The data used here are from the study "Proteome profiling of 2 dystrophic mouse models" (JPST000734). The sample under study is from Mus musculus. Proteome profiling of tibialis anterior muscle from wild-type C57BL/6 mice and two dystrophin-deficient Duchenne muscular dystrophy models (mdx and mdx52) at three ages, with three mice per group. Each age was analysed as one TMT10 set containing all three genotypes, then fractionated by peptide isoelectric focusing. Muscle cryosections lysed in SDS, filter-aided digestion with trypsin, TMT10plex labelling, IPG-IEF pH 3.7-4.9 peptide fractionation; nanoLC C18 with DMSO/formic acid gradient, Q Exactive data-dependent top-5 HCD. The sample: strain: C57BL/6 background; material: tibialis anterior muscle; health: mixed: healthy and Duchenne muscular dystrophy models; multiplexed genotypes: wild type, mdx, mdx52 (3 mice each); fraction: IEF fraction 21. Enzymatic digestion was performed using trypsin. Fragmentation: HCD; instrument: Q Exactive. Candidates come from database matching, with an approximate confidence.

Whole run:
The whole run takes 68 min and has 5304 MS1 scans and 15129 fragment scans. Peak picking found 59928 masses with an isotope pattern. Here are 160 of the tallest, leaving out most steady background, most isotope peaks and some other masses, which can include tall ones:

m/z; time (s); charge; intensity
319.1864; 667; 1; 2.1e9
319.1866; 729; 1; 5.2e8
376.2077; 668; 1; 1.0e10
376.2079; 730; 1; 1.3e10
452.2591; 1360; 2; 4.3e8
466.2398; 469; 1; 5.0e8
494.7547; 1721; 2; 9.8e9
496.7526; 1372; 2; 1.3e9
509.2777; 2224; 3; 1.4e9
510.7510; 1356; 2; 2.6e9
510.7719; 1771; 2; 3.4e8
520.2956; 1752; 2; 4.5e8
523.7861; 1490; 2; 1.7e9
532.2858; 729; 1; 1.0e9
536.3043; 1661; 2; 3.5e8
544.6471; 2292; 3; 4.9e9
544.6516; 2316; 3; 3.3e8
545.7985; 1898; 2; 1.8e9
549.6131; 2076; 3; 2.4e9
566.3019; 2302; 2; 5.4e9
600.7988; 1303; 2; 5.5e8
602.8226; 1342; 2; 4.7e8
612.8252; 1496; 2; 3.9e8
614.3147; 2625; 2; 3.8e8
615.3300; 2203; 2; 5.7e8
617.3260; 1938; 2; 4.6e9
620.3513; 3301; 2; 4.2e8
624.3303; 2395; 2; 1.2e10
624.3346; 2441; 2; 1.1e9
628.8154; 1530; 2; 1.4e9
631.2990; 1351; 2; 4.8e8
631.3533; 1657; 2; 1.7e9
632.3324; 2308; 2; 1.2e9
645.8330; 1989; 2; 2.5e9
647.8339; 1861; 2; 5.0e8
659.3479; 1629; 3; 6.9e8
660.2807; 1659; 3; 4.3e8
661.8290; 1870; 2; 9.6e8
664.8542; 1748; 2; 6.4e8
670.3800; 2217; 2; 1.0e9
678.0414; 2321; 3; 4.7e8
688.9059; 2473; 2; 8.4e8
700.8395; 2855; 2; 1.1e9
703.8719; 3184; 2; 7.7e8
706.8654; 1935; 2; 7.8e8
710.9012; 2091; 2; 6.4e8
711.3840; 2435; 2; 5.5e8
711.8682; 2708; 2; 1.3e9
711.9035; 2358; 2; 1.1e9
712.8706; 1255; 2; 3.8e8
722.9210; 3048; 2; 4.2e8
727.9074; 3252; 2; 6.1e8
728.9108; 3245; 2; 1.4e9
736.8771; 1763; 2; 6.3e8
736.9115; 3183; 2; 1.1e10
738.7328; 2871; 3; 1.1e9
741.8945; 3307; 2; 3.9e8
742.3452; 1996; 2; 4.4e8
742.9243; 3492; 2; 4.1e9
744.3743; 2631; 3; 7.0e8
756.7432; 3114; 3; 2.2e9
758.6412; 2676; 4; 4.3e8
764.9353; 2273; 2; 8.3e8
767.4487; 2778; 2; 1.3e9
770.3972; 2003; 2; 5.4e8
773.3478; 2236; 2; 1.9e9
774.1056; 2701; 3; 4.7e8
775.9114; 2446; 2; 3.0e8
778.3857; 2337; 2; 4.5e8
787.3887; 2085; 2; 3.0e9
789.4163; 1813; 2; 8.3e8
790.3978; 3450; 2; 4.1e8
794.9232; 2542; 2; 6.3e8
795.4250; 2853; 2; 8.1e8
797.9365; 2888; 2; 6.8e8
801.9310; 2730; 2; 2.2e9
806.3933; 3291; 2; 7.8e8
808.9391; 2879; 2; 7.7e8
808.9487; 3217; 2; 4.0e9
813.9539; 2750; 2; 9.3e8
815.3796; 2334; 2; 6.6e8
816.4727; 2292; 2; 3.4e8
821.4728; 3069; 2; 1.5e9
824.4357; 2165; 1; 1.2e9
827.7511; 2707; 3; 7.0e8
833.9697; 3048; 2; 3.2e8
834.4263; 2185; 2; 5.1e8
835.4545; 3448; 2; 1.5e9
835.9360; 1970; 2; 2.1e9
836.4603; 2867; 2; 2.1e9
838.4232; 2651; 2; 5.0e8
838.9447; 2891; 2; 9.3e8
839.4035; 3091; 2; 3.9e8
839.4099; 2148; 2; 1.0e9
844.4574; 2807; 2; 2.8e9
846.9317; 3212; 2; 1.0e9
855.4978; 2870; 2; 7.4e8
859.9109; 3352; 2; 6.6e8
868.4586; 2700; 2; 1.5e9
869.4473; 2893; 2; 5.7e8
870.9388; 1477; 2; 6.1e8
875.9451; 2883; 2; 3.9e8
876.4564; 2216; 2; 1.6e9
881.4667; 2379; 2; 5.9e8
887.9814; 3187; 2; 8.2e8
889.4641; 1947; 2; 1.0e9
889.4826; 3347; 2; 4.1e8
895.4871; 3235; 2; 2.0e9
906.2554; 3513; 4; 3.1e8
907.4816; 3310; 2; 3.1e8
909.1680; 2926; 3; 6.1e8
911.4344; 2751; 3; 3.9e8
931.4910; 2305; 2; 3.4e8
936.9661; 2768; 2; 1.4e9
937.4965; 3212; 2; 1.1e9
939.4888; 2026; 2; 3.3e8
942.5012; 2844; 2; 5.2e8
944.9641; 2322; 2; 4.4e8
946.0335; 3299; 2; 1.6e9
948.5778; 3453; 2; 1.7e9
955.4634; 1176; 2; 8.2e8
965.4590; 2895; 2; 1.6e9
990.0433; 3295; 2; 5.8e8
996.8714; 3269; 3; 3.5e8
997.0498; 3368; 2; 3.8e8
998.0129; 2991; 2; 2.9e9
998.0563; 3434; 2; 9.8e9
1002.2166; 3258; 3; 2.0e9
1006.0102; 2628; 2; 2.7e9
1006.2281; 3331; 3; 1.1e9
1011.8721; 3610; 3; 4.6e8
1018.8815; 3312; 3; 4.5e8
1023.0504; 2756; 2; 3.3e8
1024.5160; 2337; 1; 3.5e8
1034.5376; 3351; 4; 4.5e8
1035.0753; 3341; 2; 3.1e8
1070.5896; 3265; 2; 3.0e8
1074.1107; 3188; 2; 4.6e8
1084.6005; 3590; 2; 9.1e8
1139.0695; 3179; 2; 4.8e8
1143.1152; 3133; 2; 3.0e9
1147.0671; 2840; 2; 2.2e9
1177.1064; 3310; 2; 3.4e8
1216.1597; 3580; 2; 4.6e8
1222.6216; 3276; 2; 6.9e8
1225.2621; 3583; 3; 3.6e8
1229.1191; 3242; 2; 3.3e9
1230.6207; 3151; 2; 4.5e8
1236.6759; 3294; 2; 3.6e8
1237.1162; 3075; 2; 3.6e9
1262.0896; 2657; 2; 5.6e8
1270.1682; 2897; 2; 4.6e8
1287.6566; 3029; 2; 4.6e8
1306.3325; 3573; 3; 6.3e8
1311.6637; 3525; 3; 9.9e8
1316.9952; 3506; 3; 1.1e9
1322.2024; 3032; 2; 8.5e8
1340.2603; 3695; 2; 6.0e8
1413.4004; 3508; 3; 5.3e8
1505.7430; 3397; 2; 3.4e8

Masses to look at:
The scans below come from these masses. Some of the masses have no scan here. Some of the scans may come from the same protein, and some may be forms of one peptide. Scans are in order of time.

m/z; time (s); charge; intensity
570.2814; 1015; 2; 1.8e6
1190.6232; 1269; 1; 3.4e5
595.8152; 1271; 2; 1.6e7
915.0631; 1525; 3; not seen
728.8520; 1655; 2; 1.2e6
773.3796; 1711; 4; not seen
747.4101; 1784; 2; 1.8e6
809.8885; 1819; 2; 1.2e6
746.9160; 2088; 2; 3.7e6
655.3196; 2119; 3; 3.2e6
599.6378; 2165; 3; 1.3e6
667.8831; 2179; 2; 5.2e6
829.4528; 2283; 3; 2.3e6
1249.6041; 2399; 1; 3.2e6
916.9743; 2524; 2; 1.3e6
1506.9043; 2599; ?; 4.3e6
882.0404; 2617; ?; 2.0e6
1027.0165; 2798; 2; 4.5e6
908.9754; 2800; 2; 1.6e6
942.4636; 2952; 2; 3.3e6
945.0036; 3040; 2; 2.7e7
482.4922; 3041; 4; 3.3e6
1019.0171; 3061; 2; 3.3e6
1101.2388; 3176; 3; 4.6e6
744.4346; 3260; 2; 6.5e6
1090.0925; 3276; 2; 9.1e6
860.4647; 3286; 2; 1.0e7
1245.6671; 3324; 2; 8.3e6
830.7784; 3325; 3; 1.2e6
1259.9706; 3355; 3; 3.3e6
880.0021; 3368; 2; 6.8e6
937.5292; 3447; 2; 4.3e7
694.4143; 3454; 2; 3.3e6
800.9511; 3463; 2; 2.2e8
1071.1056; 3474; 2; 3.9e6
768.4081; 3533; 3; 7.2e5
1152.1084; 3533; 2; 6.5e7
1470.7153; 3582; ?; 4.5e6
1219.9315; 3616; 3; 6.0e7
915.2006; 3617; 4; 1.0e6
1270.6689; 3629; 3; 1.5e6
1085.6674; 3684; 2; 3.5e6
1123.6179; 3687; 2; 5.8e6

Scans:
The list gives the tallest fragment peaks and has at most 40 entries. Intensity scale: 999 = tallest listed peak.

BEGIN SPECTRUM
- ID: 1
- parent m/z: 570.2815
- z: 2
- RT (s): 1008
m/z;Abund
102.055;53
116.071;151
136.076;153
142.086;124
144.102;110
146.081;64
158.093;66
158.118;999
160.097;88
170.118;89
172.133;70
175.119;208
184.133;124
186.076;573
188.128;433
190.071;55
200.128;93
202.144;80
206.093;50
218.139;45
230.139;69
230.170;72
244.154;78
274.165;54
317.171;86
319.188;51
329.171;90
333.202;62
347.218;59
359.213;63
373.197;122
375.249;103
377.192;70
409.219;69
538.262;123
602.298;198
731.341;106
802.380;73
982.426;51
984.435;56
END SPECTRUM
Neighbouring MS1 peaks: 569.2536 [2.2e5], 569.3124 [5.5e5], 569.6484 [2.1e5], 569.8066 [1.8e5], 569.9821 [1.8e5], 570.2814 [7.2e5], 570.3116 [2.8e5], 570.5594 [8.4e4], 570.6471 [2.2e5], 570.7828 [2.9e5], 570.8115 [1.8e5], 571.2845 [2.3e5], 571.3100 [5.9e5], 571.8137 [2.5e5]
What it could be: {"[TMT6plex]-EQDEAYR": "98%"}
Peak identities: y1 at 175.119, b3 at 602.298, imm Y at 136.076, y4 at 538.262, b4 at 731.341, b5 at 802.380, tag ion at 230.170, y3 at 409.219, y1-NH3 at 158.093, b1 at 359.213, imm E at 102.055

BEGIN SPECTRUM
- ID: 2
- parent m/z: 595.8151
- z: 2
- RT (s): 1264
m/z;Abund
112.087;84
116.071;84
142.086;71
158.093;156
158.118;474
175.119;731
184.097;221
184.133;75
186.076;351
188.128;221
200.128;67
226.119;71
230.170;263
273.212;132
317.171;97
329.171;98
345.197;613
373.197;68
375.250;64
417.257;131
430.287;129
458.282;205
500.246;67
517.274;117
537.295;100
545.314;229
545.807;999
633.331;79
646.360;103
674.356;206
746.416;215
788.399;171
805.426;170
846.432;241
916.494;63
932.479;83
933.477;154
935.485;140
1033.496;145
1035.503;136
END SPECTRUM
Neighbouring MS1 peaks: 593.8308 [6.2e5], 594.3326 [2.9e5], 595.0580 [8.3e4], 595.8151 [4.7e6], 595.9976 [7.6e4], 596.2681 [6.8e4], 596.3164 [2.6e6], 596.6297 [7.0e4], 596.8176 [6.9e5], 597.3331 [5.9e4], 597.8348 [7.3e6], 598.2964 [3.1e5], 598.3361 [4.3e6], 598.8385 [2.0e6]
What it could be: {"[TMT6plex]-DISENK[Succinyl]R": "90%"}
Peak identities: y1 at 175.119, b1 at 345.197, tag ion at 230.170, y6 at 846.432, b3 at 545.314, b4 at 674.356, b2 at 458.282, b5 at 788.399, y1-NH3 at 158.093, a2 at 430.287, y3 at 517.274, a4 at 646.360, imm R-NH3 at 112.087, y3-NH3 at 500.246

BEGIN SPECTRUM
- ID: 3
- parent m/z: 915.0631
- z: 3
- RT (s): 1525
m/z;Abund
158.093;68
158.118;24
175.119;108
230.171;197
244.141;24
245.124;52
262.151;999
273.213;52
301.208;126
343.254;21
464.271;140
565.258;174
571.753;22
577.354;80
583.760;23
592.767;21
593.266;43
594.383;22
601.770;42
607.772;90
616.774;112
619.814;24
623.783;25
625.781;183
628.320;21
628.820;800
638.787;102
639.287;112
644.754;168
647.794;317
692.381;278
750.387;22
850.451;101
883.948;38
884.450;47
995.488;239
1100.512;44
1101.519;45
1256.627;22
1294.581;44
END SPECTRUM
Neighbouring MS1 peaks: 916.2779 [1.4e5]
What it could be: unidentified

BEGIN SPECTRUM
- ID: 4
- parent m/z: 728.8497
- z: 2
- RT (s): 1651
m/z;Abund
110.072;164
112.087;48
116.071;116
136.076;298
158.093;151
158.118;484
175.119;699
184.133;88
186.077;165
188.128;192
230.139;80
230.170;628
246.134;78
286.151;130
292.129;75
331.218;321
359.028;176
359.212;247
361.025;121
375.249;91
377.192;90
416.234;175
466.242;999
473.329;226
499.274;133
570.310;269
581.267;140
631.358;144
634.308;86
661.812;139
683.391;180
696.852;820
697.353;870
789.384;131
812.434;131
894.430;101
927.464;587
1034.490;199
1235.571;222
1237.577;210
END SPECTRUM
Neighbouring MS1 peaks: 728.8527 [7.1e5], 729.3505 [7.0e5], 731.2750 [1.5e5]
What it could be: {"[TMT6plex]-EGM[Oxidation]ALEDYQR": "99%"}
Peak identities: y3 at 466.242, precursor-CH4SO²⁺+i at 697.353, precursor-CH4SO²⁺ at 696.852, y1 at 175.119, tag ion at 230.170, b7-CH4SO at 927.464, a1 at 331.218, imm Y at 136.076, b4-CH4SO at 570.310, b1 at 359.212, y9-CH4SO at 1034.490, b5-CH4SO at 683.391, b2 at 416.234, y1-NH3 at 158.093, y4 at 581.267, b3-CH4SO at 499.274, b6-CH4SO at 812.434, y2-NH3 at 286.151, y7 at 894.430, b4 at 634.308, imm R-NH3 at 112.087

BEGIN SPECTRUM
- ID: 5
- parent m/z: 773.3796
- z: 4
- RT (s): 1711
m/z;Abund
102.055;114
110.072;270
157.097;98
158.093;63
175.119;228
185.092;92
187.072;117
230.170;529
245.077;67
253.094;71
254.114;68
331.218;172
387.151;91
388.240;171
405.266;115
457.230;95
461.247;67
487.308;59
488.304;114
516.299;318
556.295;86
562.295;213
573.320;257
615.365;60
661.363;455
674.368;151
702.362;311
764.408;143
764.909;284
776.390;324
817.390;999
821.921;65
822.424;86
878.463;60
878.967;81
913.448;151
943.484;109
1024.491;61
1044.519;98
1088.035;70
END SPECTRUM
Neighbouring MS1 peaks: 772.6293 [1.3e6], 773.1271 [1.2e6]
What it could be: no reliable match
A peptide near this m/z would explain some peaks: [TMT6plex]-TGQGEDPSSDELDK[TMT6plex]EQHDVTNATR, charge 4, m/z 772.63; its peaks: y1 at 175.119, b2 at 388.240, y4 at 461.247, b3 at 516.299, y5 at 562.295, b4 at 573.320, y6 at 661.363, b5 at 702.362, y7 at 776.390, b6 at 817.390, y8 at 913.448

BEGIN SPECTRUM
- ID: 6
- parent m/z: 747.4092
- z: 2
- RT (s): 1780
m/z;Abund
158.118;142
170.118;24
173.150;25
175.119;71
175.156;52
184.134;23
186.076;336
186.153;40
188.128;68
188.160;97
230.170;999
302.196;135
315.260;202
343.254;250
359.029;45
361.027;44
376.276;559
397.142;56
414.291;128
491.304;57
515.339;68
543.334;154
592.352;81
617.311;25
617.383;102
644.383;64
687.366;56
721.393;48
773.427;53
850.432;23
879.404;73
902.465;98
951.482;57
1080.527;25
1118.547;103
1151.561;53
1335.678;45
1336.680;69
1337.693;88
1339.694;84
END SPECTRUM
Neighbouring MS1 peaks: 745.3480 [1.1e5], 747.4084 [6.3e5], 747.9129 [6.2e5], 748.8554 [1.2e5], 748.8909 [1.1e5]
What it could be: {"[TMT6plex]-LAETEETDK[TMT6plex]": "99%"}
Peak identities: tag ion at 230.170, y1 at 376.276, b1 at 343.254, a1 at 315.260, b3 at 543.334, b2 at 414.291, b8 at 1118.547, b6 at 902.465, y3 at 592.352, a3 at 515.339, b4 at 644.383, y2 at 491.304, y6 at 951.482, y8 at 1151.561, b5 at 773.427, y4 at 721.393, y7 at 1080.527, y5 at 850.432

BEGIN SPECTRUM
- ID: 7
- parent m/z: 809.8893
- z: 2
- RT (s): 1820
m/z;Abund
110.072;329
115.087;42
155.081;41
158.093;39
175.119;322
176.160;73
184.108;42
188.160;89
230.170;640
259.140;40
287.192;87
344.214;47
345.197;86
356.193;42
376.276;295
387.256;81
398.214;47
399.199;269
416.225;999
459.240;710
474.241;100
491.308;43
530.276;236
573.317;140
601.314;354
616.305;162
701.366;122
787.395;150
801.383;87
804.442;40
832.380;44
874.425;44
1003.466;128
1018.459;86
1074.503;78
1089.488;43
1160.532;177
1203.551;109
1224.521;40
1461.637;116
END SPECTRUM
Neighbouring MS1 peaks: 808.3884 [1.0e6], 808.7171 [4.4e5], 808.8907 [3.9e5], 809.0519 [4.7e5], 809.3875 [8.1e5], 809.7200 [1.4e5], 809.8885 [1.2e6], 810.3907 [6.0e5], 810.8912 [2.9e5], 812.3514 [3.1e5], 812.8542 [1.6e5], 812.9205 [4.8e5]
What it could be: {"[TMT6plex]-GGDAAWSEAEPGSR": "99%"}
Peak identities: y4 at 416.225, b3 at 459.240, tag ion at 230.170, b5 at 601.314, y1 at 175.119, y4-NH3 at 399.199, b4 at 530.276, y11 at 1160.532, y6 at 616.305, b6 at 787.395, a5 at 573.317, b8 at 1003.466, b10 at 1203.551, b1 at 287.192, y9 at 1018.459, b9 at 1074.503, b2 at 344.214, y4-H2O at 398.214, b7 at 874.425, y8 at 832.380, y10 at 1089.488, int PG at 155.081, y1-NH3 at 158.093

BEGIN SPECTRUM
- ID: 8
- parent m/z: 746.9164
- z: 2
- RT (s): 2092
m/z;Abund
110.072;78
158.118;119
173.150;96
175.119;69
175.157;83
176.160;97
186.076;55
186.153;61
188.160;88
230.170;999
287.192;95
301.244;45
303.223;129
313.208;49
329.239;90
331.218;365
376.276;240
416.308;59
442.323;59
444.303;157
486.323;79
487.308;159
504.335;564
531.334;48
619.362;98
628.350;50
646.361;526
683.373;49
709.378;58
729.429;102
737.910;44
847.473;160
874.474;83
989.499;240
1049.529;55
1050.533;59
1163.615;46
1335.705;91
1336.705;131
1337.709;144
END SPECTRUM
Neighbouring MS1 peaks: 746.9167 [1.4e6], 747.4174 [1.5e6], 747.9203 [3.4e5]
What it could be: {"[TMT6plex]-TLSDVEDQK[TMT6plex]": "99%"}
Peak identities: tag ion at 230.170, y2 at 504.335, b4 at 646.361, b1 at 331.218, y1 at 376.276, b7 at 989.499, y5 at 847.473, y2-NH3 at 487.308, b2 at 444.303, a1 at 303.223, y3 at 619.362, b6 at 874.474, y2-H2O at 486.323, a2 at 416.308, y7+i at 1050.533, y7 at 1049.529, b4-H2O at 628.350, b3 at 531.334, precursor-H2O²⁺ at 737.910

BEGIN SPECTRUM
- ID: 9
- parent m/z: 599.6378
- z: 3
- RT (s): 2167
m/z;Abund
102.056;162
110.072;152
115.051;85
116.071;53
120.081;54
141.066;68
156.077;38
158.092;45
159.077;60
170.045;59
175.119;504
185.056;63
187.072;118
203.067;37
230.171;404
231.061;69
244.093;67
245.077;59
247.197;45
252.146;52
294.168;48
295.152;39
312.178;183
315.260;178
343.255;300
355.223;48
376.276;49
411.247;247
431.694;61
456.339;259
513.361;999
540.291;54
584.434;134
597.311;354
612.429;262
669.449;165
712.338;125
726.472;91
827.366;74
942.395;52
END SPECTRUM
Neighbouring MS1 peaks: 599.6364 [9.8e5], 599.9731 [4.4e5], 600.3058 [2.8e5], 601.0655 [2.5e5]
What it could be: {"[TMT6plex]-ILGVGGEDDDGEVHR": "99%"}
Peak identities: b3 at 513.361, y1 at 175.119, tag ion at 230.171, y5 at 597.311, b1 at 343.255, b4 at 612.429, b2 at 456.339, y3 at 411.247, y2 at 312.178, a1 at 315.260, b5 at 669.449, imm E at 102.056, imm H at 110.072, a4 at 584.434, y6 at 712.338, int GE at 187.072, b6 at 726.472, int GG at 115.051, y7 at 827.366, int DD at 231.061, int GGE at 244.093, int GE-CO at 159.077, int ED at 245.077, y4 at 540.291, y8 at 942.395, y2-H2O at 294.168, y1-NH3 at 158.092, y2-NH3 at 295.152, int DD-CO at 203.067

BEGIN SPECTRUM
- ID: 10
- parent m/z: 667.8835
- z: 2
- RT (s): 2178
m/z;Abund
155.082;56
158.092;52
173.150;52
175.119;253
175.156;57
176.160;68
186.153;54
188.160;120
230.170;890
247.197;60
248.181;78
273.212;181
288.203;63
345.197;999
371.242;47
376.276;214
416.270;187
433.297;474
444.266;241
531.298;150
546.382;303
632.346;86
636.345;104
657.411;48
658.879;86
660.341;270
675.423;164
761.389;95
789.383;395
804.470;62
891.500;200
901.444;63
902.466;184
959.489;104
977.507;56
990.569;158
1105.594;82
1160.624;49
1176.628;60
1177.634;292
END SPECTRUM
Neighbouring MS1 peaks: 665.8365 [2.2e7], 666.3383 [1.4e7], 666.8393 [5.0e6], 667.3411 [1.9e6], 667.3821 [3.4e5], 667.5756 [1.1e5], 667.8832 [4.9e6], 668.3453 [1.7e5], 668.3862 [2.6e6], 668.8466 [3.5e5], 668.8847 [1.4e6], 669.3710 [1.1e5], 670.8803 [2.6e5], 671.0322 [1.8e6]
What it could be: {"[TMT6plex]-DVSEELGK[TMT6plex]": "99%"}
Peak identities: b1 at 345.197, tag ion at 230.170, y2 at 433.297, b5 at 789.383, y3 at 546.382, b4 at 660.341, b2 at 444.266, y1 at 376.276, y6 at 891.500, a2 at 416.270, b6 at 902.466, y4 at 675.423, y7 at 990.569, b3 at 531.298, b7 at 959.489, a5 at 761.389, a4 at 632.346, precursor-H2O²⁺ at 658.879, y5 at 804.470, y4-H2O at 657.411

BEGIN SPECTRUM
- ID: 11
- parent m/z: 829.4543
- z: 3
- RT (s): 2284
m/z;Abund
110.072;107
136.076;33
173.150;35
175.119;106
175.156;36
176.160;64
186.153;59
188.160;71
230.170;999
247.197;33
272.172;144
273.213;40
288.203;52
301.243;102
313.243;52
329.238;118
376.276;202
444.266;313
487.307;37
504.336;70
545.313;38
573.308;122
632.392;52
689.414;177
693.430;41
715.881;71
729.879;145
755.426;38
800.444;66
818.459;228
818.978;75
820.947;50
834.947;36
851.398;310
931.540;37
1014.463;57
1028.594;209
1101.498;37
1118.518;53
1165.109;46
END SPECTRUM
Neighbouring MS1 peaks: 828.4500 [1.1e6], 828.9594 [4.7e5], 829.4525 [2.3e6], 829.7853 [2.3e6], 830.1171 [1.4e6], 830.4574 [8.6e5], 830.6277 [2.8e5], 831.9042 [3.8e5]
What it could be: {"[TMT6plex]-VDEYDYSK[TMT6plex]PIQ[Deamidated]GQQK[TMT6plex]": "99%"}
Peak identities: tag ion at 230.170, b2 at 444.266, b5 at 851.398, y5 at 818.459, y7 at 1028.594, y1 at 376.276, y4 at 689.414, b8²⁺ at 729.879, b3 at 573.308, b1 at 329.238, a1 at 301.243, y2 at 504.336, b6 at 1014.463, y3 at 632.392, y8²⁺ at 693.430, a3 at 545.313, y2-NH3 at 487.307, y6 at 931.540, b7 at 1101.498, b10²⁺ at 834.947, imm Y at 136.076

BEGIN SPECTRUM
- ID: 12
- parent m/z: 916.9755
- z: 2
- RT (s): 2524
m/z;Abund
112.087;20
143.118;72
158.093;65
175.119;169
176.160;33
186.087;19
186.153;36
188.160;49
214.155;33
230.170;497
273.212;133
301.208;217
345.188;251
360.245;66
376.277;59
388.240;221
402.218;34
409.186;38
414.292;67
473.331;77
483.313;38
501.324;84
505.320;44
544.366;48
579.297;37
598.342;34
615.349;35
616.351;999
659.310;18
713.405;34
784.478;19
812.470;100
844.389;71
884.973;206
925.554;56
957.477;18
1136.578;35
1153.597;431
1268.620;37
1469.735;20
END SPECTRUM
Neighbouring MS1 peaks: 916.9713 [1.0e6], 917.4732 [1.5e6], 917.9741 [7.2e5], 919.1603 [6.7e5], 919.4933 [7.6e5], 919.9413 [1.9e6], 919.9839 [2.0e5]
What it could be: {"[TMT6plex]-ASLDPVLGQAQDSM[Oxidation]R": "99%"}
Peak identities: b4 at 616.351, tag ion at 230.170, y11-CH4SO at 1153.597, y3-CH4SO at 345.188, b2 at 388.240, b1 at 301.208, precursor-CH4SO²⁺ at 884.973, y1 at 175.119, a1 at 273.212, b6 at 812.470, b3 at 501.324, a3 at 473.331, y8-CH4SO at 844.389, a2 at 360.245, y1-NH3 at 158.093, b7 at 925.554, b3-H2O at 483.313, y3 at 409.186, y12-CH4SO at 1268.620, b5 at 713.405, b4-H2O at 598.342, imm R-NH3 at 112.087, a6 at 784.478, int GQ at 186.087, y9-CH4SO at 957.477, y6-CH4SO at 659.310

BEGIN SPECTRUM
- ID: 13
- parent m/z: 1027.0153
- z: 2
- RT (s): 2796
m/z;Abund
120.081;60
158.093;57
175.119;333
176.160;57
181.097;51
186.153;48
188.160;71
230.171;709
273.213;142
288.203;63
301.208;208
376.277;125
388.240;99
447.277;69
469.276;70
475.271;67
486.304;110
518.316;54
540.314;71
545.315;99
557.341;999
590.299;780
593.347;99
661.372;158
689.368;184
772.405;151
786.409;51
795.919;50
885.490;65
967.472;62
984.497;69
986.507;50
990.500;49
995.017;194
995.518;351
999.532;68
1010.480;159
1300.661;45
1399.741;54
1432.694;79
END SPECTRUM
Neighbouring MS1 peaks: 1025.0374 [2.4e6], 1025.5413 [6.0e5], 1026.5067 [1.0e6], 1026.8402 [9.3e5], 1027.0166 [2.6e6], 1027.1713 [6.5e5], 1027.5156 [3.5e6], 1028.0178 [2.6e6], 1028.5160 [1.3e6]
What it could be: {"[TMT6plex]-ASSDVM[Oxidation]LNGFGGDAPTLR": "99%"}
Peak identities: y5 at 557.341, b4 at 590.299, tag ion at 230.171, precursor-CH4SO²⁺+i at 995.518, y1 at 175.119, b1 at 301.208, precursor-CH4SO²⁺ at 995.017, b5 at 689.368, a5 at 661.372, b6-CH4SO at 772.405, a1 at 273.213, y4 at 486.304, b2 at 388.240, b13-CH4SO at 1432.694, y5-NH3 at 540.314, y4-NH3 at 469.276, a3 at 447.277, b8-CH4SO at 999.532, b3 at 475.271, b7-CH4SO at 885.490, y2 at 288.203, imm F at 120.081, y1-NH3 at 158.093, y14-CH4SO at 1399.741, y8 at 786.409, y10 at 990.500, y13-CH4SO at 1300.661

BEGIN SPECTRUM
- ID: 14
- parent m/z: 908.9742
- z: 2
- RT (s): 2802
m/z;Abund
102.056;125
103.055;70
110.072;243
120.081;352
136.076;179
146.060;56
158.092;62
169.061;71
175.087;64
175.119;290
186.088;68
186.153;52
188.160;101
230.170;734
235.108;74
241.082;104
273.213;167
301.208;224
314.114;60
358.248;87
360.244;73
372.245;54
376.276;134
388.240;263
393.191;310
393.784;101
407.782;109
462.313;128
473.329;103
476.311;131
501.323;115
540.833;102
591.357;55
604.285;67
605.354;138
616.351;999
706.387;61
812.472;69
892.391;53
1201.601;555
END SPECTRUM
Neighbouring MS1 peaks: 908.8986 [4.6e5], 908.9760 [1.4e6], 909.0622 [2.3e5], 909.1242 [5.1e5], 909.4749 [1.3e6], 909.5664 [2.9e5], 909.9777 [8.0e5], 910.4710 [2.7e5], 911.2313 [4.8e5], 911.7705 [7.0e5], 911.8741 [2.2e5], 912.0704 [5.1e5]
Against scan 12, the neutral mass is about 16.00 Da lighter. The peaks in common include that scan's b1, b2, b3, b4, b6 and y1. Shifted by that mass: that scan's y3 to 393.191.
What it could be: {"[TMT6plex]-ASLDPVLGQAQDSMR": "99%"}
Peak identities: b4 at 616.351, tag ion at 230.170, y11 at 1201.601, y3 at 393.191, y1 at 175.119, b2 at 388.240, b1 at 301.208, a1 at 273.213, b3 at 501.323, a3 at 473.329, a2 at 360.244, b6 at 812.472, int GQ at 186.088, y1-NH3 at 158.092, y8 at 892.391

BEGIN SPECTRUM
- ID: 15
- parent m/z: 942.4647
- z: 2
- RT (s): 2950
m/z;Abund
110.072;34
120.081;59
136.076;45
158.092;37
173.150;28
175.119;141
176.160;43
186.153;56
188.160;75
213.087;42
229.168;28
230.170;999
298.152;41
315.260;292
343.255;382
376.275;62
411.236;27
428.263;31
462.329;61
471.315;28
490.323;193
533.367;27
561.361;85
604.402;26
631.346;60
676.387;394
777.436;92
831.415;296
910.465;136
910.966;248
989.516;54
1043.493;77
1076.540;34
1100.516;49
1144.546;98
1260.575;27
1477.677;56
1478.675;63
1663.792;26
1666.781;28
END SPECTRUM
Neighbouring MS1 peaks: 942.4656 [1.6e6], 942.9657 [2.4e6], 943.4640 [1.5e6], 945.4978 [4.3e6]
What it could be: {"[TMT6plex]-IFAN[Deamidated]TPDSGC[Carbamidomethyl]VLGM[Oxidation]R": "99%"}
Peak identities: tag ion at 230.170, b4 at 676.387, b1 at 343.255, y8-CH4SO at 831.415, a1 at 315.260, precursor-CH4SO²⁺+i at 910.966, b2 at 490.323, y1 at 175.119, precursor-CH4SO²⁺ at 910.465, y11-CH4SO at 1144.546, b5 at 777.436, b3 at 561.361, y10-CH4SO at 1043.493, y14-CH4SO+i at 1478.675, a2 at 462.329, imm F at 120.081, y14-CH4SO at 1477.677, b7 at 989.516, int PD at 213.087, y1-NH3 at 158.092, b8 at 1076.540, y4-CH4SO at 428.263, a3 at 533.367

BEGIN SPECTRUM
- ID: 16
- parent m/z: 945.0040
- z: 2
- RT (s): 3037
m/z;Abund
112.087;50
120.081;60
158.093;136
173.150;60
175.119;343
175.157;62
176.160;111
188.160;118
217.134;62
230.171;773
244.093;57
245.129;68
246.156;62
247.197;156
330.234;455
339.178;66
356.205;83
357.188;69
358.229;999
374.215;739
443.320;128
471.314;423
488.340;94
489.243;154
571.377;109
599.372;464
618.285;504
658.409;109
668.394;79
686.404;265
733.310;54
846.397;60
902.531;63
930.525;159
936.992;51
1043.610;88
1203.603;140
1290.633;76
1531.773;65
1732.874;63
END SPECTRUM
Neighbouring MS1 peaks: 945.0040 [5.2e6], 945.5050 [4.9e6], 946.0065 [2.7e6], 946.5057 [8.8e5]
What it could be: {"[TMT6plex]-QLQSPFILDEDQAR": "99%"}
Peak identities: b1 at 358.229, tag ion at 230.171, y3 at 374.215, y5 at 618.285, b3 at 599.372, a1 at 330.234, b2 at 471.314, y1 at 175.119, b4 at 686.404, b6 at 930.525, y4 at 489.243, y10 at 1203.603, y1-NH3 at 158.093, a2 at 443.320, a3 at 571.377, a4 at 658.409, b7 at 1043.610, y3-H2O at 356.205, b4-H2O at 668.394, y11 at 1290.633, y3-NH3 at 357.188, int PF at 245.129, y13 at 1531.773, a6 at 902.531, y2 at 246.156, int PF-CO at 217.134, imm F at 120.081, y7 at 846.397, int DQ at 244.093, y6 at 733.310, imm R-NH3 at 112.087

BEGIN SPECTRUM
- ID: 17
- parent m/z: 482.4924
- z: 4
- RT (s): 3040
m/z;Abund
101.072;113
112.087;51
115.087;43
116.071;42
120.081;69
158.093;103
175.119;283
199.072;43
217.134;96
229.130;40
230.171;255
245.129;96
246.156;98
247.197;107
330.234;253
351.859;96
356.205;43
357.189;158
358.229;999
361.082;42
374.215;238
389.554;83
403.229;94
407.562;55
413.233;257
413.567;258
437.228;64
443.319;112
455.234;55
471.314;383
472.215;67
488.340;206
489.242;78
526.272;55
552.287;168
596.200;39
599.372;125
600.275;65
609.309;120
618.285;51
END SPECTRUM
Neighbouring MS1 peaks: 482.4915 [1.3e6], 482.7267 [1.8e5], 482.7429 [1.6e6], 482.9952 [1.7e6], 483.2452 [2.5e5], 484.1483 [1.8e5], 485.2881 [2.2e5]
Relative to scan 16, this peptide measures about 37.95 Da heavier. Recurring here: that scan's b1, b2, b3, y1, y2, y3, y4 and y5.
What it could be: {"[TMT6plex]-QLQSPFILDEDQAR with a calcium ion in place of two protons (+37.947 Da); the site is not settled": "90%"}
Peak identities: b1 at 358.229, b2 at 471.314, y1 at 175.119, tag ion at 230.171, a1 at 330.234, y3 at 374.215, y3-NH3 at 357.189, b3 at 599.372, imm Q at 101.072, a2 at 443.319, y1-NH3 at 158.093, y2 at 246.156, int PF at 245.129, int PF-CO at 217.134, y4 at 489.242, imm F at 120.081, y4-NH3 at 472.215, y5-H2O at 600.275, y5 at 618.285, imm R-NH3 at 112.087, y3-H2O at 356.205, y2-NH3 at 229.130

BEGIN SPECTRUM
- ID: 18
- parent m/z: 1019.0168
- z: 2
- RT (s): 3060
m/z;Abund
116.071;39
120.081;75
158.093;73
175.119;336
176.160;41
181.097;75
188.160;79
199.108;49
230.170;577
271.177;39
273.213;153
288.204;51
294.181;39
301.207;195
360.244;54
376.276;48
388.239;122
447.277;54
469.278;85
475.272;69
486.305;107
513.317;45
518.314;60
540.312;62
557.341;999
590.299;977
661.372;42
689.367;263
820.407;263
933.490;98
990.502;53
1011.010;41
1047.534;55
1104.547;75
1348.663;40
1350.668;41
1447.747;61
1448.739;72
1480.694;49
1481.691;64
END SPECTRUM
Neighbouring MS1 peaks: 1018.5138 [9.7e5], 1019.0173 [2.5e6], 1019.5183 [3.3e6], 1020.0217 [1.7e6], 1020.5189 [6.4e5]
Relative to scan 13, this peptide measures about 16.00 Da lighter. Shared peaks include that scan's b3, b4, b5, y1, y2, y4, y5 and y10.
What it could be: {"[TMT6plex]-ASSDVMLNGFGGDAPTLR": "99%"}
Peak identities: y5 at 557.341, b4 at 590.299, tag ion at 230.170, y1 at 175.119, b5 at 689.367, b6 at 820.407, b1 at 301.207, a1 at 273.213, b2 at 388.239, y4 at 486.305, b7 at 933.490, y4-NH3 at 469.278, b9 at 1104.547, imm F at 120.081, int PT-H2O at 181.097, y1-NH3 at 158.093, y14+i at 1448.739, b3 at 475.272, b13+i at 1481.691, y5-NH3 at 540.312, y14 at 1447.747, b8 at 1047.534, a3 at 447.277, a2 at 360.244, y10 at 990.502, y2 at 288.204, b13 at 1480.694, int PT at 199.108, a5 at 661.372, y13 at 1348.663, y2-NH3 at 271.177

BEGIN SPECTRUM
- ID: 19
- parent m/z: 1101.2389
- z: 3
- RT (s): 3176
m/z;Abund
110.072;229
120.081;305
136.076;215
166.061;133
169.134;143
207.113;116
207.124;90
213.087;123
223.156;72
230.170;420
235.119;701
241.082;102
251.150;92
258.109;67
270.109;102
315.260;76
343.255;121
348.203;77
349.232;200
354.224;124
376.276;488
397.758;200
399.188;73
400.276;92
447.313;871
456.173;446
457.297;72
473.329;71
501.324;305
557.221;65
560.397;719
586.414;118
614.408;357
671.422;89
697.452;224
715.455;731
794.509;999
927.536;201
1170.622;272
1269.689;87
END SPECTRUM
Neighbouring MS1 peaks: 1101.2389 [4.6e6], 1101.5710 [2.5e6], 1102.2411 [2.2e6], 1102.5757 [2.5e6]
What it could be: {"[TMT6plex]-LGTITPDGADVYSFQEEGPVSDPHLAK[TMT6plex]": "99%"}
Peak identities: y5 at 794.509, y2 at 447.313, b5 at 715.455, y3 at 560.397, int PH at 235.119, y1 at 376.276, int PDGAD at 456.173, tag ion at 230.170, b4 at 614.408, imm F at 120.081, b3 at 501.324, b10 at 1170.622, imm H at 110.072, y4 at 697.452, imm Y at 136.076, b7 at 927.536, y4²⁺ at 349.232, y5²⁺ at 397.758, int PD at 213.087, b1 at 343.255, a4 at 586.414, int PDG at 270.109, b2 at 400.276, int HL at 251.150, int PH-CO at 207.124, b11 at 1269.689, int PHL at 348.203, a1 at 315.260, int PVSD at 399.188, int HL-CO at 223.156, a3 at 473.329, int QE at 258.109

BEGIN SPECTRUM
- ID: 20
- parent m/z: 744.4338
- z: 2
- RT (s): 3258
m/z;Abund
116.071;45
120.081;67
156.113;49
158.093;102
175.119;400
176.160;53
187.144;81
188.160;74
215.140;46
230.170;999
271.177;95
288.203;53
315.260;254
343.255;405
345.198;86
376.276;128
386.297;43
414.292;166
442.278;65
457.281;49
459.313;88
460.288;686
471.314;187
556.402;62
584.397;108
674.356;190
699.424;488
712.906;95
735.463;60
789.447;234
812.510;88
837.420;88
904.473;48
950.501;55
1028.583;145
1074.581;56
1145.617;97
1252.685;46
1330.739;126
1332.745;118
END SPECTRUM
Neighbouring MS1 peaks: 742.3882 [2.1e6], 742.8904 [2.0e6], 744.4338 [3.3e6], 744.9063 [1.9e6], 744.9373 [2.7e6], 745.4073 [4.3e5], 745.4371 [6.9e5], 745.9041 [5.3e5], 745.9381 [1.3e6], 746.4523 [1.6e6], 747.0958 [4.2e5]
What it could be: {"[TMT6plex]-LAGLDITDATLR": "99%"}
Peak identities: tag ion at 230.170, y4 at 460.288, b5 at 699.424, b1 at 343.255, y1 at 175.119, a1 at 315.260, y7 at 789.447, b3 at 471.314, b2 at 414.292, b8 at 1028.583, b4 at 584.397, y1-NH3 at 158.093, y11 at 1145.617, y2-NH3 at 271.177, b6 at 812.510, int IT-CO at 187.144, y4-H2O at 442.278, a4 at 556.402, y10 at 1074.581, y2 at 288.203, y8 at 904.473, int IT at 215.140, a2 at 386.297

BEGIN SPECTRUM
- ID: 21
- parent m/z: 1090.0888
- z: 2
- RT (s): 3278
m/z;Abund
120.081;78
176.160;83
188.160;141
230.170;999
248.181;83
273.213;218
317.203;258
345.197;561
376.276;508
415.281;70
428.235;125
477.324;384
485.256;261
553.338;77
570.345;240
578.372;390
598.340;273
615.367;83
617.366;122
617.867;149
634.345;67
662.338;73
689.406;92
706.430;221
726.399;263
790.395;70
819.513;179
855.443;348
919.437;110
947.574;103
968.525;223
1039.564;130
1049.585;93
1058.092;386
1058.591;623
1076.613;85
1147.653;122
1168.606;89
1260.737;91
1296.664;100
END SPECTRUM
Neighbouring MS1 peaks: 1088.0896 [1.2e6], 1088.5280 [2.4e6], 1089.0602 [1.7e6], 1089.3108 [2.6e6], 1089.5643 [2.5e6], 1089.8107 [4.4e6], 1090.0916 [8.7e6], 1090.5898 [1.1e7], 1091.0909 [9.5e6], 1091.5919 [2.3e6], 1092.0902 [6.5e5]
What it could be: {"[TMT6plex]-DM[Oxidation]GLQELAEQLQTTK[TMT6plex]": "99%"}
Peak identities: tag ion at 230.170, precursor-CH4SO²⁺+i at 1058.591, b1 at 345.197, y1 at 376.276, y3 at 578.372, precursor-CH4SO²⁺ at 1058.092, y2 at 477.324, b6-CH4SO at 855.443, b4-CH4SO at 598.340, b5-CH4SO at 726.399, b3-CH4SO at 485.256, a1 at 317.203, b7-CH4SO at 968.525, y4 at 706.430, y5 at 819.513, b8-CH4SO at 1039.564, b2-CH4SO at 428.235, y8 at 1147.653, b6 at 919.437, y6 at 947.574, b10-CH4SO at 1296.664, y4-NH3 at 689.406, y9 at 1260.737, b9-CH4SO at 1168.606, y7 at 1076.613, b4 at 662.338, b5 at 790.395, a4 at 634.345

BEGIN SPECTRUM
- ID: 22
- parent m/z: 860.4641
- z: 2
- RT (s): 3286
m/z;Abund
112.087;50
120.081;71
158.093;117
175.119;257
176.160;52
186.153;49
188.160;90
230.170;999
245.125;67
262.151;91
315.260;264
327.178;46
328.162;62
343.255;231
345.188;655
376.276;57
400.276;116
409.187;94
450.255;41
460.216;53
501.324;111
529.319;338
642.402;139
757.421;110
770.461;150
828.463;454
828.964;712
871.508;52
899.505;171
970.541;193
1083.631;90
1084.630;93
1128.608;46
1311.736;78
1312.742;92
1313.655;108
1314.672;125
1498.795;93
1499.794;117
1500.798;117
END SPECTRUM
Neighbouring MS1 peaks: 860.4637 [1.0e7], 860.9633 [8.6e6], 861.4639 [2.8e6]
What it could be: {"[TMT6plex]-IGELQEALLDM[Oxidation]SR": "99%"}
Peak identities: tag ion at 230.170, precursor-CH4SO²⁺+i at 828.964, y3-CH4SO at 345.188, precursor-CH4SO²⁺ at 828.463, b3 at 529.319, a1 at 315.260, y1 at 175.119, b1 at 343.255, b7 at 970.541, b6 at 899.505, b5 at 770.461, b4 at 642.402, y1-NH3 at 158.093, b2 at 400.276, a3 at 501.324, y7-CH4SO at 757.421, y3 at 409.187, b8+i at 1084.630, b10+i at 1312.742, y2 at 262.151, b8 at 1083.631, b10 at 1311.736, y2-NH3 at 245.125, y4-CH4SO at 460.216, a6 at 871.508, imm R-NH3 at 112.087

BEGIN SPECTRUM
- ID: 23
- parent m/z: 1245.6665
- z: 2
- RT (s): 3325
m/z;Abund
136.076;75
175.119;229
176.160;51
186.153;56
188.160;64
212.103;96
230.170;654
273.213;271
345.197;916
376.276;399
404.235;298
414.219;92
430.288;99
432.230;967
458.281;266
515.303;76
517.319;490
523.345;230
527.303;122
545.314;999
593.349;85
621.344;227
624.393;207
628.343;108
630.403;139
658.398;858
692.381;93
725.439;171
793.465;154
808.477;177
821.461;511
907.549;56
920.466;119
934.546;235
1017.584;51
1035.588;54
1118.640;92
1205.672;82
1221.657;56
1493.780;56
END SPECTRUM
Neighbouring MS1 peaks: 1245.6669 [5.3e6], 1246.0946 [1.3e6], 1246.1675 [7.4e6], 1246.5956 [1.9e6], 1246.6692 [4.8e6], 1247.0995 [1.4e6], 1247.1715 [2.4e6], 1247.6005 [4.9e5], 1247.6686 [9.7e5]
What it could be: {"[TMT6plex]-DSIIYLTADSPNVM[Oxidation]TTFK[TMT6plex]": "99%"}
Peak identities: b3 at 545.314, b2 at 432.230, b1 at 345.197, b4 at 658.398, tag ion at 230.170, b5 at 821.461, a3 at 517.319, y1 at 376.276, a2 at 404.235, b6 at 934.546, y2 at 523.345, y3 at 624.393, y5-CH4SO at 808.477, y4 at 725.439, a5 at 793.465, a4 at 630.403, b3-H2O at 527.303, int PN at 212.103, b2-H2O at 414.219, y8-CH4SO at 1118.640, y9-CH4SO at 1205.672, imm Y at 136.076, b9 at 1221.657, y6-CH4SO at 907.549, b7 at 1035.588, b7-H2O at 1017.584

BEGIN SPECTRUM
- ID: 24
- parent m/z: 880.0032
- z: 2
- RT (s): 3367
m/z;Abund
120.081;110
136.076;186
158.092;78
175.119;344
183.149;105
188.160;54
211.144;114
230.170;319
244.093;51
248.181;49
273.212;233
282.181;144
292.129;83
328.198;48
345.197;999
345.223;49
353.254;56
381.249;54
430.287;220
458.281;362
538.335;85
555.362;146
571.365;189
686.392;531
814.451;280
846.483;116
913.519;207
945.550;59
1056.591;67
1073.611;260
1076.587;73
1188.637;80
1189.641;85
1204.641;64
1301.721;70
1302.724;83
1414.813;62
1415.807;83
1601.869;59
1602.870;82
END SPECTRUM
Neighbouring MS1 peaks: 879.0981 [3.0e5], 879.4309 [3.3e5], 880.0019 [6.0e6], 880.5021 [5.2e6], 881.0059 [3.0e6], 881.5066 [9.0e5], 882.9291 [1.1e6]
What it could be: {"[TMT6plex]-DILDQVYQPLAVR": "99%"}
Peak identities: b1 at 345.197, b4 at 686.392, b2 at 458.281, y1 at 175.119, tag ion at 230.170, b5 at 814.451, y9 at 1073.611, a2 at 430.287, b6 at 913.519, b3 at 571.365, imm Y at 136.076, y5 at 555.362, int PLA at 282.181, y7 at 846.483, int PL at 211.144, int PL-CO at 183.149, y5-NH3 at 538.335, y10+i at 1189.641, y12+i at 1415.807, int YQ at 292.129, y11+i at 1302.724, y10 at 1188.637, y1-NH3 at 158.092, b7 at 1076.587, y11 at 1301.721, y9-NH3 at 1056.591, b8 at 1204.641, y12 at 1414.813, y8 at 945.550, int PLAV at 381.249, int DQ at 244.093, y3 at 345.223, y3-NH3 at 328.198

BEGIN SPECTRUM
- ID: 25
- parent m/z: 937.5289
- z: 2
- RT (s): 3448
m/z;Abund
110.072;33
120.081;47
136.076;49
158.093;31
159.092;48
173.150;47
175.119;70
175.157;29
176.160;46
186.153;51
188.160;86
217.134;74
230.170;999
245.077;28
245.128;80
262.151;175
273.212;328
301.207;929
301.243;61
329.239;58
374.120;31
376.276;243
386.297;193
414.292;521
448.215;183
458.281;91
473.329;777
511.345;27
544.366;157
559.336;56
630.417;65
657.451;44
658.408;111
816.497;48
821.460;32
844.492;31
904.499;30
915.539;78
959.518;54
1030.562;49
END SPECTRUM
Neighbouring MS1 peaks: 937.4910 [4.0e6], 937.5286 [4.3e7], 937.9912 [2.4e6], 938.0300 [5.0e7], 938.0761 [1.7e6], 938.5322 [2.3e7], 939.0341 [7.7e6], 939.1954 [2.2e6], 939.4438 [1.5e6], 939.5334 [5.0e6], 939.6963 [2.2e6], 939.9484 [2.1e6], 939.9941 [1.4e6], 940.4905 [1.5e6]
What it could be: {"[TMT6plex]-ALPFWN[Deamidated]EEIAPK[TMT6plex]": "99%"}
Peak identities: tag ion at 230.170, b1 at 301.207, y2 at 473.329, b2 at 414.292, a1 at 273.212, y1 at 376.276, a2 at 386.297, y3 at 544.366, b4 at 658.408, int PF at 245.128, y6 at 915.539, int PF-CO at 217.134, a4 at 630.417, b6 at 959.518, y7 at 1030.562, a5 at 816.497, imm W at 159.092, imm F at 120.081, y4 at 657.451, b5 at 844.492, int N[Deamidated]EE at 374.120, int N[Deamidated]E at 245.077, b3 at 511.345

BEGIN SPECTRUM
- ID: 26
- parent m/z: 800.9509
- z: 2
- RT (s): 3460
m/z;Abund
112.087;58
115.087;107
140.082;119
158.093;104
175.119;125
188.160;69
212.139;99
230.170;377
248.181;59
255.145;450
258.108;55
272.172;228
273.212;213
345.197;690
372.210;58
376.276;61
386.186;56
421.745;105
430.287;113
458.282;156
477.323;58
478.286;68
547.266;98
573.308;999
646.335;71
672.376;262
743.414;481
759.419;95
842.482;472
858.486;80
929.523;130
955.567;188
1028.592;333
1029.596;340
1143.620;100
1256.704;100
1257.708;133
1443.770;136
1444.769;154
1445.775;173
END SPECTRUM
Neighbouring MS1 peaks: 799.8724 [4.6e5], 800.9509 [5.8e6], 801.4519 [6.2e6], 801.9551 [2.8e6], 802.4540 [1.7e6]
What it could be: {"[TMT6plex]-DLDVAVLVGSMPR": "99%"}
Peak identities: b3 at 573.308, b1 at 345.197, b5 at 743.414, b6 at 842.482, y2-NH3 at 255.145, tag ion at 230.170, y10+i at 1029.596, y10 at 1028.592, b4 at 672.376, y2 at 272.172, b7 at 955.567, b2 at 458.282, y12+i at 1257.708, y9 at 929.523, y1 at 175.119, a2 at 430.287, y1-NH3 at 158.093, y11 at 1143.620, y12 at 1256.704, y5 at 547.266, y7 at 759.419, y8 at 858.486, y6 at 646.335, imm R-NH3 at 112.087, y3-NH3 at 386.186

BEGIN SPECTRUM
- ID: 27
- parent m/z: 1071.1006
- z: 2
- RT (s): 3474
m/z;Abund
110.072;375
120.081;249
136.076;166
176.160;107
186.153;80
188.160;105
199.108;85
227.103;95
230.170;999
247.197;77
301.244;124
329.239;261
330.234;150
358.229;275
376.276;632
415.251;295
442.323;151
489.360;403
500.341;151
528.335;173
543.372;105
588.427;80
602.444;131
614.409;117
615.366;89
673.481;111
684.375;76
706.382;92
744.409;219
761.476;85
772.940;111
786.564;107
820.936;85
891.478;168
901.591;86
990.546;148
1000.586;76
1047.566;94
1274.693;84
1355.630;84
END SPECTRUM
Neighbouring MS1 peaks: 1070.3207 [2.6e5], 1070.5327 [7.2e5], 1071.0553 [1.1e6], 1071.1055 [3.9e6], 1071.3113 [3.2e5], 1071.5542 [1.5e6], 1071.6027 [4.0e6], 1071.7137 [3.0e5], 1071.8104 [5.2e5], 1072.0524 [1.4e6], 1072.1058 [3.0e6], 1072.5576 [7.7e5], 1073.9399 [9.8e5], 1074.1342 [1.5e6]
What it could be: {"[TMT6plex]-QGISEFYADDIALLK[TMT6plex]": "99%"}
Peak identities: tag ion at 230.170, y1 at 376.276, y2 at 489.360, b2 at 415.251, b1 at 358.229, imm F at 120.081, b5 at 744.409, b3 at 528.335, b6 at 891.478, imm Y at 136.076, a3 at 500.341, a1 at 330.234, y3 at 602.444, y4 at 673.481, y5 at 786.564, b4 at 615.366, y6 at 901.591, b10 at 1355.630

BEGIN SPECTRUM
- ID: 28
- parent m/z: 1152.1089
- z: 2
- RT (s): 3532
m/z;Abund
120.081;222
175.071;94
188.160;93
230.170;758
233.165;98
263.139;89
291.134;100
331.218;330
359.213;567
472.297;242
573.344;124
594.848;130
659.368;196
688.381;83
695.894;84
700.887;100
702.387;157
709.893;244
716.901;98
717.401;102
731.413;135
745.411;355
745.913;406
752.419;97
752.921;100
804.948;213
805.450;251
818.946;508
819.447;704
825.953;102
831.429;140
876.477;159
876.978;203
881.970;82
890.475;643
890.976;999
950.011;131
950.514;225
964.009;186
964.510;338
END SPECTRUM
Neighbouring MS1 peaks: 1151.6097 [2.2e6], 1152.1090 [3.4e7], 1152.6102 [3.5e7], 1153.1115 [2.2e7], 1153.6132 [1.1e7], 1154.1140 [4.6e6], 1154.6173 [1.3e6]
What it could be: {"[TMT6plex]-ELTEEK[TMT6plex]ETAFE[Methyl]FLSSA": "85%"}
Peak identities: b11²⁺+i at 890.976, tag ion at 230.170, b10²⁺+i at 819.447, b11²⁺ at 890.475, b1 at 359.213, b10²⁺ at 818.946, b9²⁺+i at 745.913, b9²⁺ at 745.411, b12²⁺+i at 964.510, a1 at 331.218, b8²⁺ at 709.893, b2 at 472.297, imm F at 120.081, b12²⁺ at 964.009, b4 at 702.387, b5 at 831.429, b3 at 573.344, int TEEK[TMT6plex] at 717.401, b8-H2O²⁺ at 700.887

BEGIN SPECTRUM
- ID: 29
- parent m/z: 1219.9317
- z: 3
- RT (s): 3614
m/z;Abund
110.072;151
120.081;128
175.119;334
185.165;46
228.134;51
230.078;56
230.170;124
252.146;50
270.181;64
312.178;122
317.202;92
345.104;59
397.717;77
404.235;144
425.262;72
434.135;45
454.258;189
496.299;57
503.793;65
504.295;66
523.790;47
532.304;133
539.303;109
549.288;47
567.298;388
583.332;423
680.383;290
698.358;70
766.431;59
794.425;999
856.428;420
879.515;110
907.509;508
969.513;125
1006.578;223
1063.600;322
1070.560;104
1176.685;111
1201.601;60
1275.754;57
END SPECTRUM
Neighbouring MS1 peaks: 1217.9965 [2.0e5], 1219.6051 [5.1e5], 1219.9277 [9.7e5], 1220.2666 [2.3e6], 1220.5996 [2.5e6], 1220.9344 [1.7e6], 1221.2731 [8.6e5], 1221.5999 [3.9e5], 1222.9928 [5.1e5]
What it could be: {"[TMT6plex]-SSYLNIVGLVGSIDNDFC[Carbamidomethyl]GTDMTIGTDSALHR": "99%"}
Peak identities: b5 at 794.425, b6 at 907.509, y5 at 583.332, y8 at 856.428, b3 at 567.298, y1 at 175.119, b8 at 1063.600, b4 at 680.383, b7 at 1006.578, imm H at 110.072, b2 at 404.235, imm F at 120.081, y9 at 969.513, tag ion at 230.170, y2 at 312.178, b9 at 1176.685, a6 at 879.515, a3 at 539.303, y10 at 1070.560, b1 at 317.202, y3 at 425.262, y6 at 698.358, int IVG at 270.181, y11 at 1201.601, a5 at 766.431, int DND at 345.104, y4 at 496.299, b10 at 1275.754, int DN at 230.078, int LN at 228.134, b3-H2O at 549.288, int C[Carbamidomethyl]GTD at 434.135

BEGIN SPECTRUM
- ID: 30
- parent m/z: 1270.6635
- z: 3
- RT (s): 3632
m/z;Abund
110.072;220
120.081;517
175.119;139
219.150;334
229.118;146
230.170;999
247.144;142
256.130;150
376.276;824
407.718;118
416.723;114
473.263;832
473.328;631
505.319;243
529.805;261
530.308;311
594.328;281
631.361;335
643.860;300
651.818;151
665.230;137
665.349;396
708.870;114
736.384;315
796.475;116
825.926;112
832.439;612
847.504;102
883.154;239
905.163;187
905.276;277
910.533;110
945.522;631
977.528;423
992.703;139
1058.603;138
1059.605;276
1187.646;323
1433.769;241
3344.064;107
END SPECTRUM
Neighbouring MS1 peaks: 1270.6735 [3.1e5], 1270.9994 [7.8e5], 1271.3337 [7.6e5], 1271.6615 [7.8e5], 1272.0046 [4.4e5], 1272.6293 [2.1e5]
What it could be: {"[TMT6plex]-TGTAASNLIEVFVDGQSVMVEPGTTVLQAC[Carbamidomethyl]EK[TMT6plex]": "90%"}
Peak identities: tag ion at 230.170, y1 at 376.276, b8 at 945.522, b7 at 832.439, imm F at 120.081, y6 at 977.528, y3 at 665.349, b5 at 631.361, int VF-CO at 219.150, b10 at 1187.646, y4 at 736.384, y2 at 505.319, int PGT at 256.130, int EV at 229.118, int VF at 247.144, b9 at 1058.603

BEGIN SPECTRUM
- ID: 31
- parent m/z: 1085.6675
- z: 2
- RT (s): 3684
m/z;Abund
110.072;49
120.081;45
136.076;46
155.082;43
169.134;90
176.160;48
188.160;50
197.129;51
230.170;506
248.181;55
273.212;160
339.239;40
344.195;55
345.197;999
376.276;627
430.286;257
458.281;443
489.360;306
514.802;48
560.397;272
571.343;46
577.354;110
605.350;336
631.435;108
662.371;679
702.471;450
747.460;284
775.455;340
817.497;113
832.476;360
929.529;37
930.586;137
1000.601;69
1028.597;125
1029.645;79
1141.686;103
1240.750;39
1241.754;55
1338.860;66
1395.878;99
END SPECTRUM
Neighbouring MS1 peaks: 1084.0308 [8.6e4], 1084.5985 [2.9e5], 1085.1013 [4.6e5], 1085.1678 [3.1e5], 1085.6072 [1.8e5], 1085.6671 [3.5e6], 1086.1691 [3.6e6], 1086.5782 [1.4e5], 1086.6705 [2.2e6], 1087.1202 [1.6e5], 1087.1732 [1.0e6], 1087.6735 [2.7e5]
What it could be: {"[TMT6plex]-DIFGLGPVLVLDAAALK[TMT6plex]": "99%"}
Peak identities: b1 at 345.197, b4 at 662.371, y1 at 376.276, tag ion at 230.170, y5 at 702.471, b2 at 458.281, b6 at 832.476, b5 at 775.455, b3 at 605.350, y2 at 489.360, a5 at 747.460, y3 at 560.397, a2 at 430.286, y7 at 930.586, b8 at 1028.597, y6 at 817.497, a3 at 577.354, y4 at 631.435, b9 at 1141.686, y12 at 1395.878, int PV-CO at 169.134, y8 at 1029.645, a8 at 1000.601, y11 at 1338.860, b10+i at 1241.754, int PV at 197.129, imm F at 120.081, int GP at 155.082, b10 at 1240.750, b7 at 929.529

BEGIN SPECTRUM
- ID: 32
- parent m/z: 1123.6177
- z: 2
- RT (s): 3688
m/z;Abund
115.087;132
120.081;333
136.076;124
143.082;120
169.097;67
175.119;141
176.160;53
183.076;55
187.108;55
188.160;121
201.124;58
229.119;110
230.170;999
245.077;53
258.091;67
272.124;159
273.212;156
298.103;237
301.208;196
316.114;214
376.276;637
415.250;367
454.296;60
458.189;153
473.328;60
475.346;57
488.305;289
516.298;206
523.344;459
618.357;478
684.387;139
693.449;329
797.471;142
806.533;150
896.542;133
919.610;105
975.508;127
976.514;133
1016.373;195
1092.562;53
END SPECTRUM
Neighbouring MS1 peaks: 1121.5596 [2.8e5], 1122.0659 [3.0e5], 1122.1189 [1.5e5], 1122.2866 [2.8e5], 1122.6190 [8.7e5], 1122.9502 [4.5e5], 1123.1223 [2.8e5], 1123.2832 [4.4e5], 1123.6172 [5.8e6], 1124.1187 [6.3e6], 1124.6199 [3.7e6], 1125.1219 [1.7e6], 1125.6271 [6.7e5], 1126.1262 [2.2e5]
What it could be: {"[TMT6plex]-ANTPALVFLDEIDSVLGSR": "99%"}
Peak identities: tag ion at 230.170, y6 at 618.357, b2 at 415.250, imm F at 120.081, a3 at 488.305, b3 at 516.298, b1 at 301.208, a1 at 273.212, b6 at 797.471, y1 at 175.119, b5 at 684.387, y9+i at 976.514, b7 at 896.542, y9 at 975.508

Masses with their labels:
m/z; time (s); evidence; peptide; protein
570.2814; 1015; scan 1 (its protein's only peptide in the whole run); [TMT6plex]-EQDEAYR; Faf1 (rests on one peptide)
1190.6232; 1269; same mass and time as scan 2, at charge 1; [TMT6plex]-DISENK[Succinyl]R; Hspa8
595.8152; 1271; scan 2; [TMT6plex]-DISENK[Succinyl]R; Hspa8
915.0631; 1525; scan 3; unknown; -
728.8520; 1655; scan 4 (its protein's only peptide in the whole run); [TMT6plex]-EGM[Oxidation]ALEDYQR; Gle1 (rests on one peptide)
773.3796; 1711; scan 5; unknown; -
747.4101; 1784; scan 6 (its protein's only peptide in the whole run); [TMT6plex]-LAETEETDK[TMT6plex]; Tfrc (rests on one peptide)
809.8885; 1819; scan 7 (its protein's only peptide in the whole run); [TMT6plex]-GGDAAWSEAEPGSR; Msh6 (rests on one peptide)
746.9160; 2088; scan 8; [TMT6plex]-TLSDVEDQK[TMT6plex]; Ubr4
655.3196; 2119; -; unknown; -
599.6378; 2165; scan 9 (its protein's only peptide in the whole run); [TMT6plex]-ILGVGGEDDDGEVHR; Trp53i11 (rests on one peptide)
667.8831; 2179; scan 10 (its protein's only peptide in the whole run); [TMT6plex]-DVSEELGK[TMT6plex]; Rigi (rests on one peptide)
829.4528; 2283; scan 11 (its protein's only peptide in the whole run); [TMT6plex]-VDEYDYSK[TMT6plex]PIQ[Deamidated]GQQK[TMT6plex]; Sdha (rests on one peptide)
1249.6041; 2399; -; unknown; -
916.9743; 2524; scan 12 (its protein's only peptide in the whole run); [TMT6plex]-ASLDPVLGQAQDSM[Oxidation]R; Abca7 (rests on one peptide)
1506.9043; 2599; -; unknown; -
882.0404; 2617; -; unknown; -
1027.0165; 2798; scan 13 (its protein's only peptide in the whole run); [TMT6plex]-ASSDVM[Oxidation]LNGFGGDAPTLR; Ank2 (rests on one peptide)
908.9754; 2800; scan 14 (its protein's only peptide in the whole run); [TMT6plex]-ASLDPVLGQAQDSMR; Abca7 (rests on one peptide)
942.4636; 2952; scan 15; [TMT6plex]-IFAN[Deamidated]TPDSGC[Carbamidomethyl]VLGM[Oxidation]R; Pfkm
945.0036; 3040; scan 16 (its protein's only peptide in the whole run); [TMT6plex]-QLQSPFILDEDQAR; Uap1l1 (rests on one peptide)
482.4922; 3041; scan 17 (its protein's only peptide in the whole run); [TMT6plex]-QLQSPFILDEDQAR with a calcium ion in place of two protons (+37.947 Da); the site is not settled; Uap1l1 (rests on one peptide)
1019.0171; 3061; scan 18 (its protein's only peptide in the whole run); [TMT6plex]-ASSDVMLNGFGGDAPTLR; Ank2 (rests on one peptide)
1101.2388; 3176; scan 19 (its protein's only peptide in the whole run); [TMT6plex]-LGTITPDGADVYSFQEEGPVSDPHLAK[TMT6plex]; Usp13 (rests on one peptide)
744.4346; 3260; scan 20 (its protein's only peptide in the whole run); [TMT6plex]-LAGLDITDATLR; Kdm2a (rests on one peptide)
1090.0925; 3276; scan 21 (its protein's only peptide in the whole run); [TMT6plex]-DM[Oxidation]GLQELAEQLQTTK[TMT6plex]; Pycard (rests on one peptide)
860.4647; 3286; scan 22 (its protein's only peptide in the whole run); [TMT6plex]-IGELQEALLDM[Oxidation]SR; Abcd4 (rests on one peptide)
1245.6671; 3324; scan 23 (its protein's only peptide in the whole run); [TMT6plex]-DSIIYLTADSPNVM[Oxidation]TTFK[TMT6plex]; Trmt10c (rests on one peptide)
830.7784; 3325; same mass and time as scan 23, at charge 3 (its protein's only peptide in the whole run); [TMT6plex]-DSIIYLTADSPNVM[Oxidation]TTFK[TMT6plex]; Trmt10c (rests on one peptide)
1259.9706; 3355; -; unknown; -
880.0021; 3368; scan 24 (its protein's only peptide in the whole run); [TMT6plex]-DILDQVYQPLAVR; Tango6 (rests on one peptide)
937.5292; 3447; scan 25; [TMT6plex]-ALPFWN[Deamidated]EEIAPK[TMT6plex]; Pgam2
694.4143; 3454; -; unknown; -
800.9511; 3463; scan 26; [TMT6plex]-DLDVAVLVGSMPR; Mdh1
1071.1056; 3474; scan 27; [TMT6plex]-QGISEFYADDIALLK[TMT6plex]; Complement C2 (B8JJN0)
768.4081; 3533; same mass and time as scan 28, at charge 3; [TMT6plex]-ELTEEK[TMT6plex]ETAFE[Methyl]FLSSA; Mdh1
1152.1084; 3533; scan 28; [TMT6plex]-ELTEEK[TMT6plex]ETAFE[Methyl]FLSSA; Mdh1
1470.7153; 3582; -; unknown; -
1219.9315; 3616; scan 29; [TMT6plex]-SSYLNIVGLVGSIDNDFC[Carbamidomethyl]GTDMTIGTDSALHR; Pfkm
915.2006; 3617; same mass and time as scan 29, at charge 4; [TMT6plex]-SSYLNIVGLVGSIDNDFC[Carbamidomethyl]GTDMTIGTDSALHR; Pfkm
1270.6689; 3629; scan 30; [TMT6plex]-TGTAASNLIEVFVDGQSVMVEPGTTVLQAC[Carbamidomethyl]EK[TMT6plex]; Ndufs1
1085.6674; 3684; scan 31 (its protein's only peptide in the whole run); [TMT6plex]-DIFGLGPVLVLDAAALK[TMT6plex]; Ifrd2 (rests on one peptide)
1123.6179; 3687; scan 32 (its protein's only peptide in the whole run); [TMT6plex]-ANTPALVFLDEIDSVLGSR; Afg2b (rests on one peptide)

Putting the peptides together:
- Scans 15 and 29: 2 peptides of ATP-dependent 6-phosphofructokinase, muscle type (Pfkm, P47857). These scans cover residues 153-184 and 700-714 of its 780 residues.
- Scans 26 and 28: 2 peptides of Malate dehydrogenase, cytoplasmic (Mdh1, P14152). These scans cover residues 80-92 and 319-334 of its 334 residues.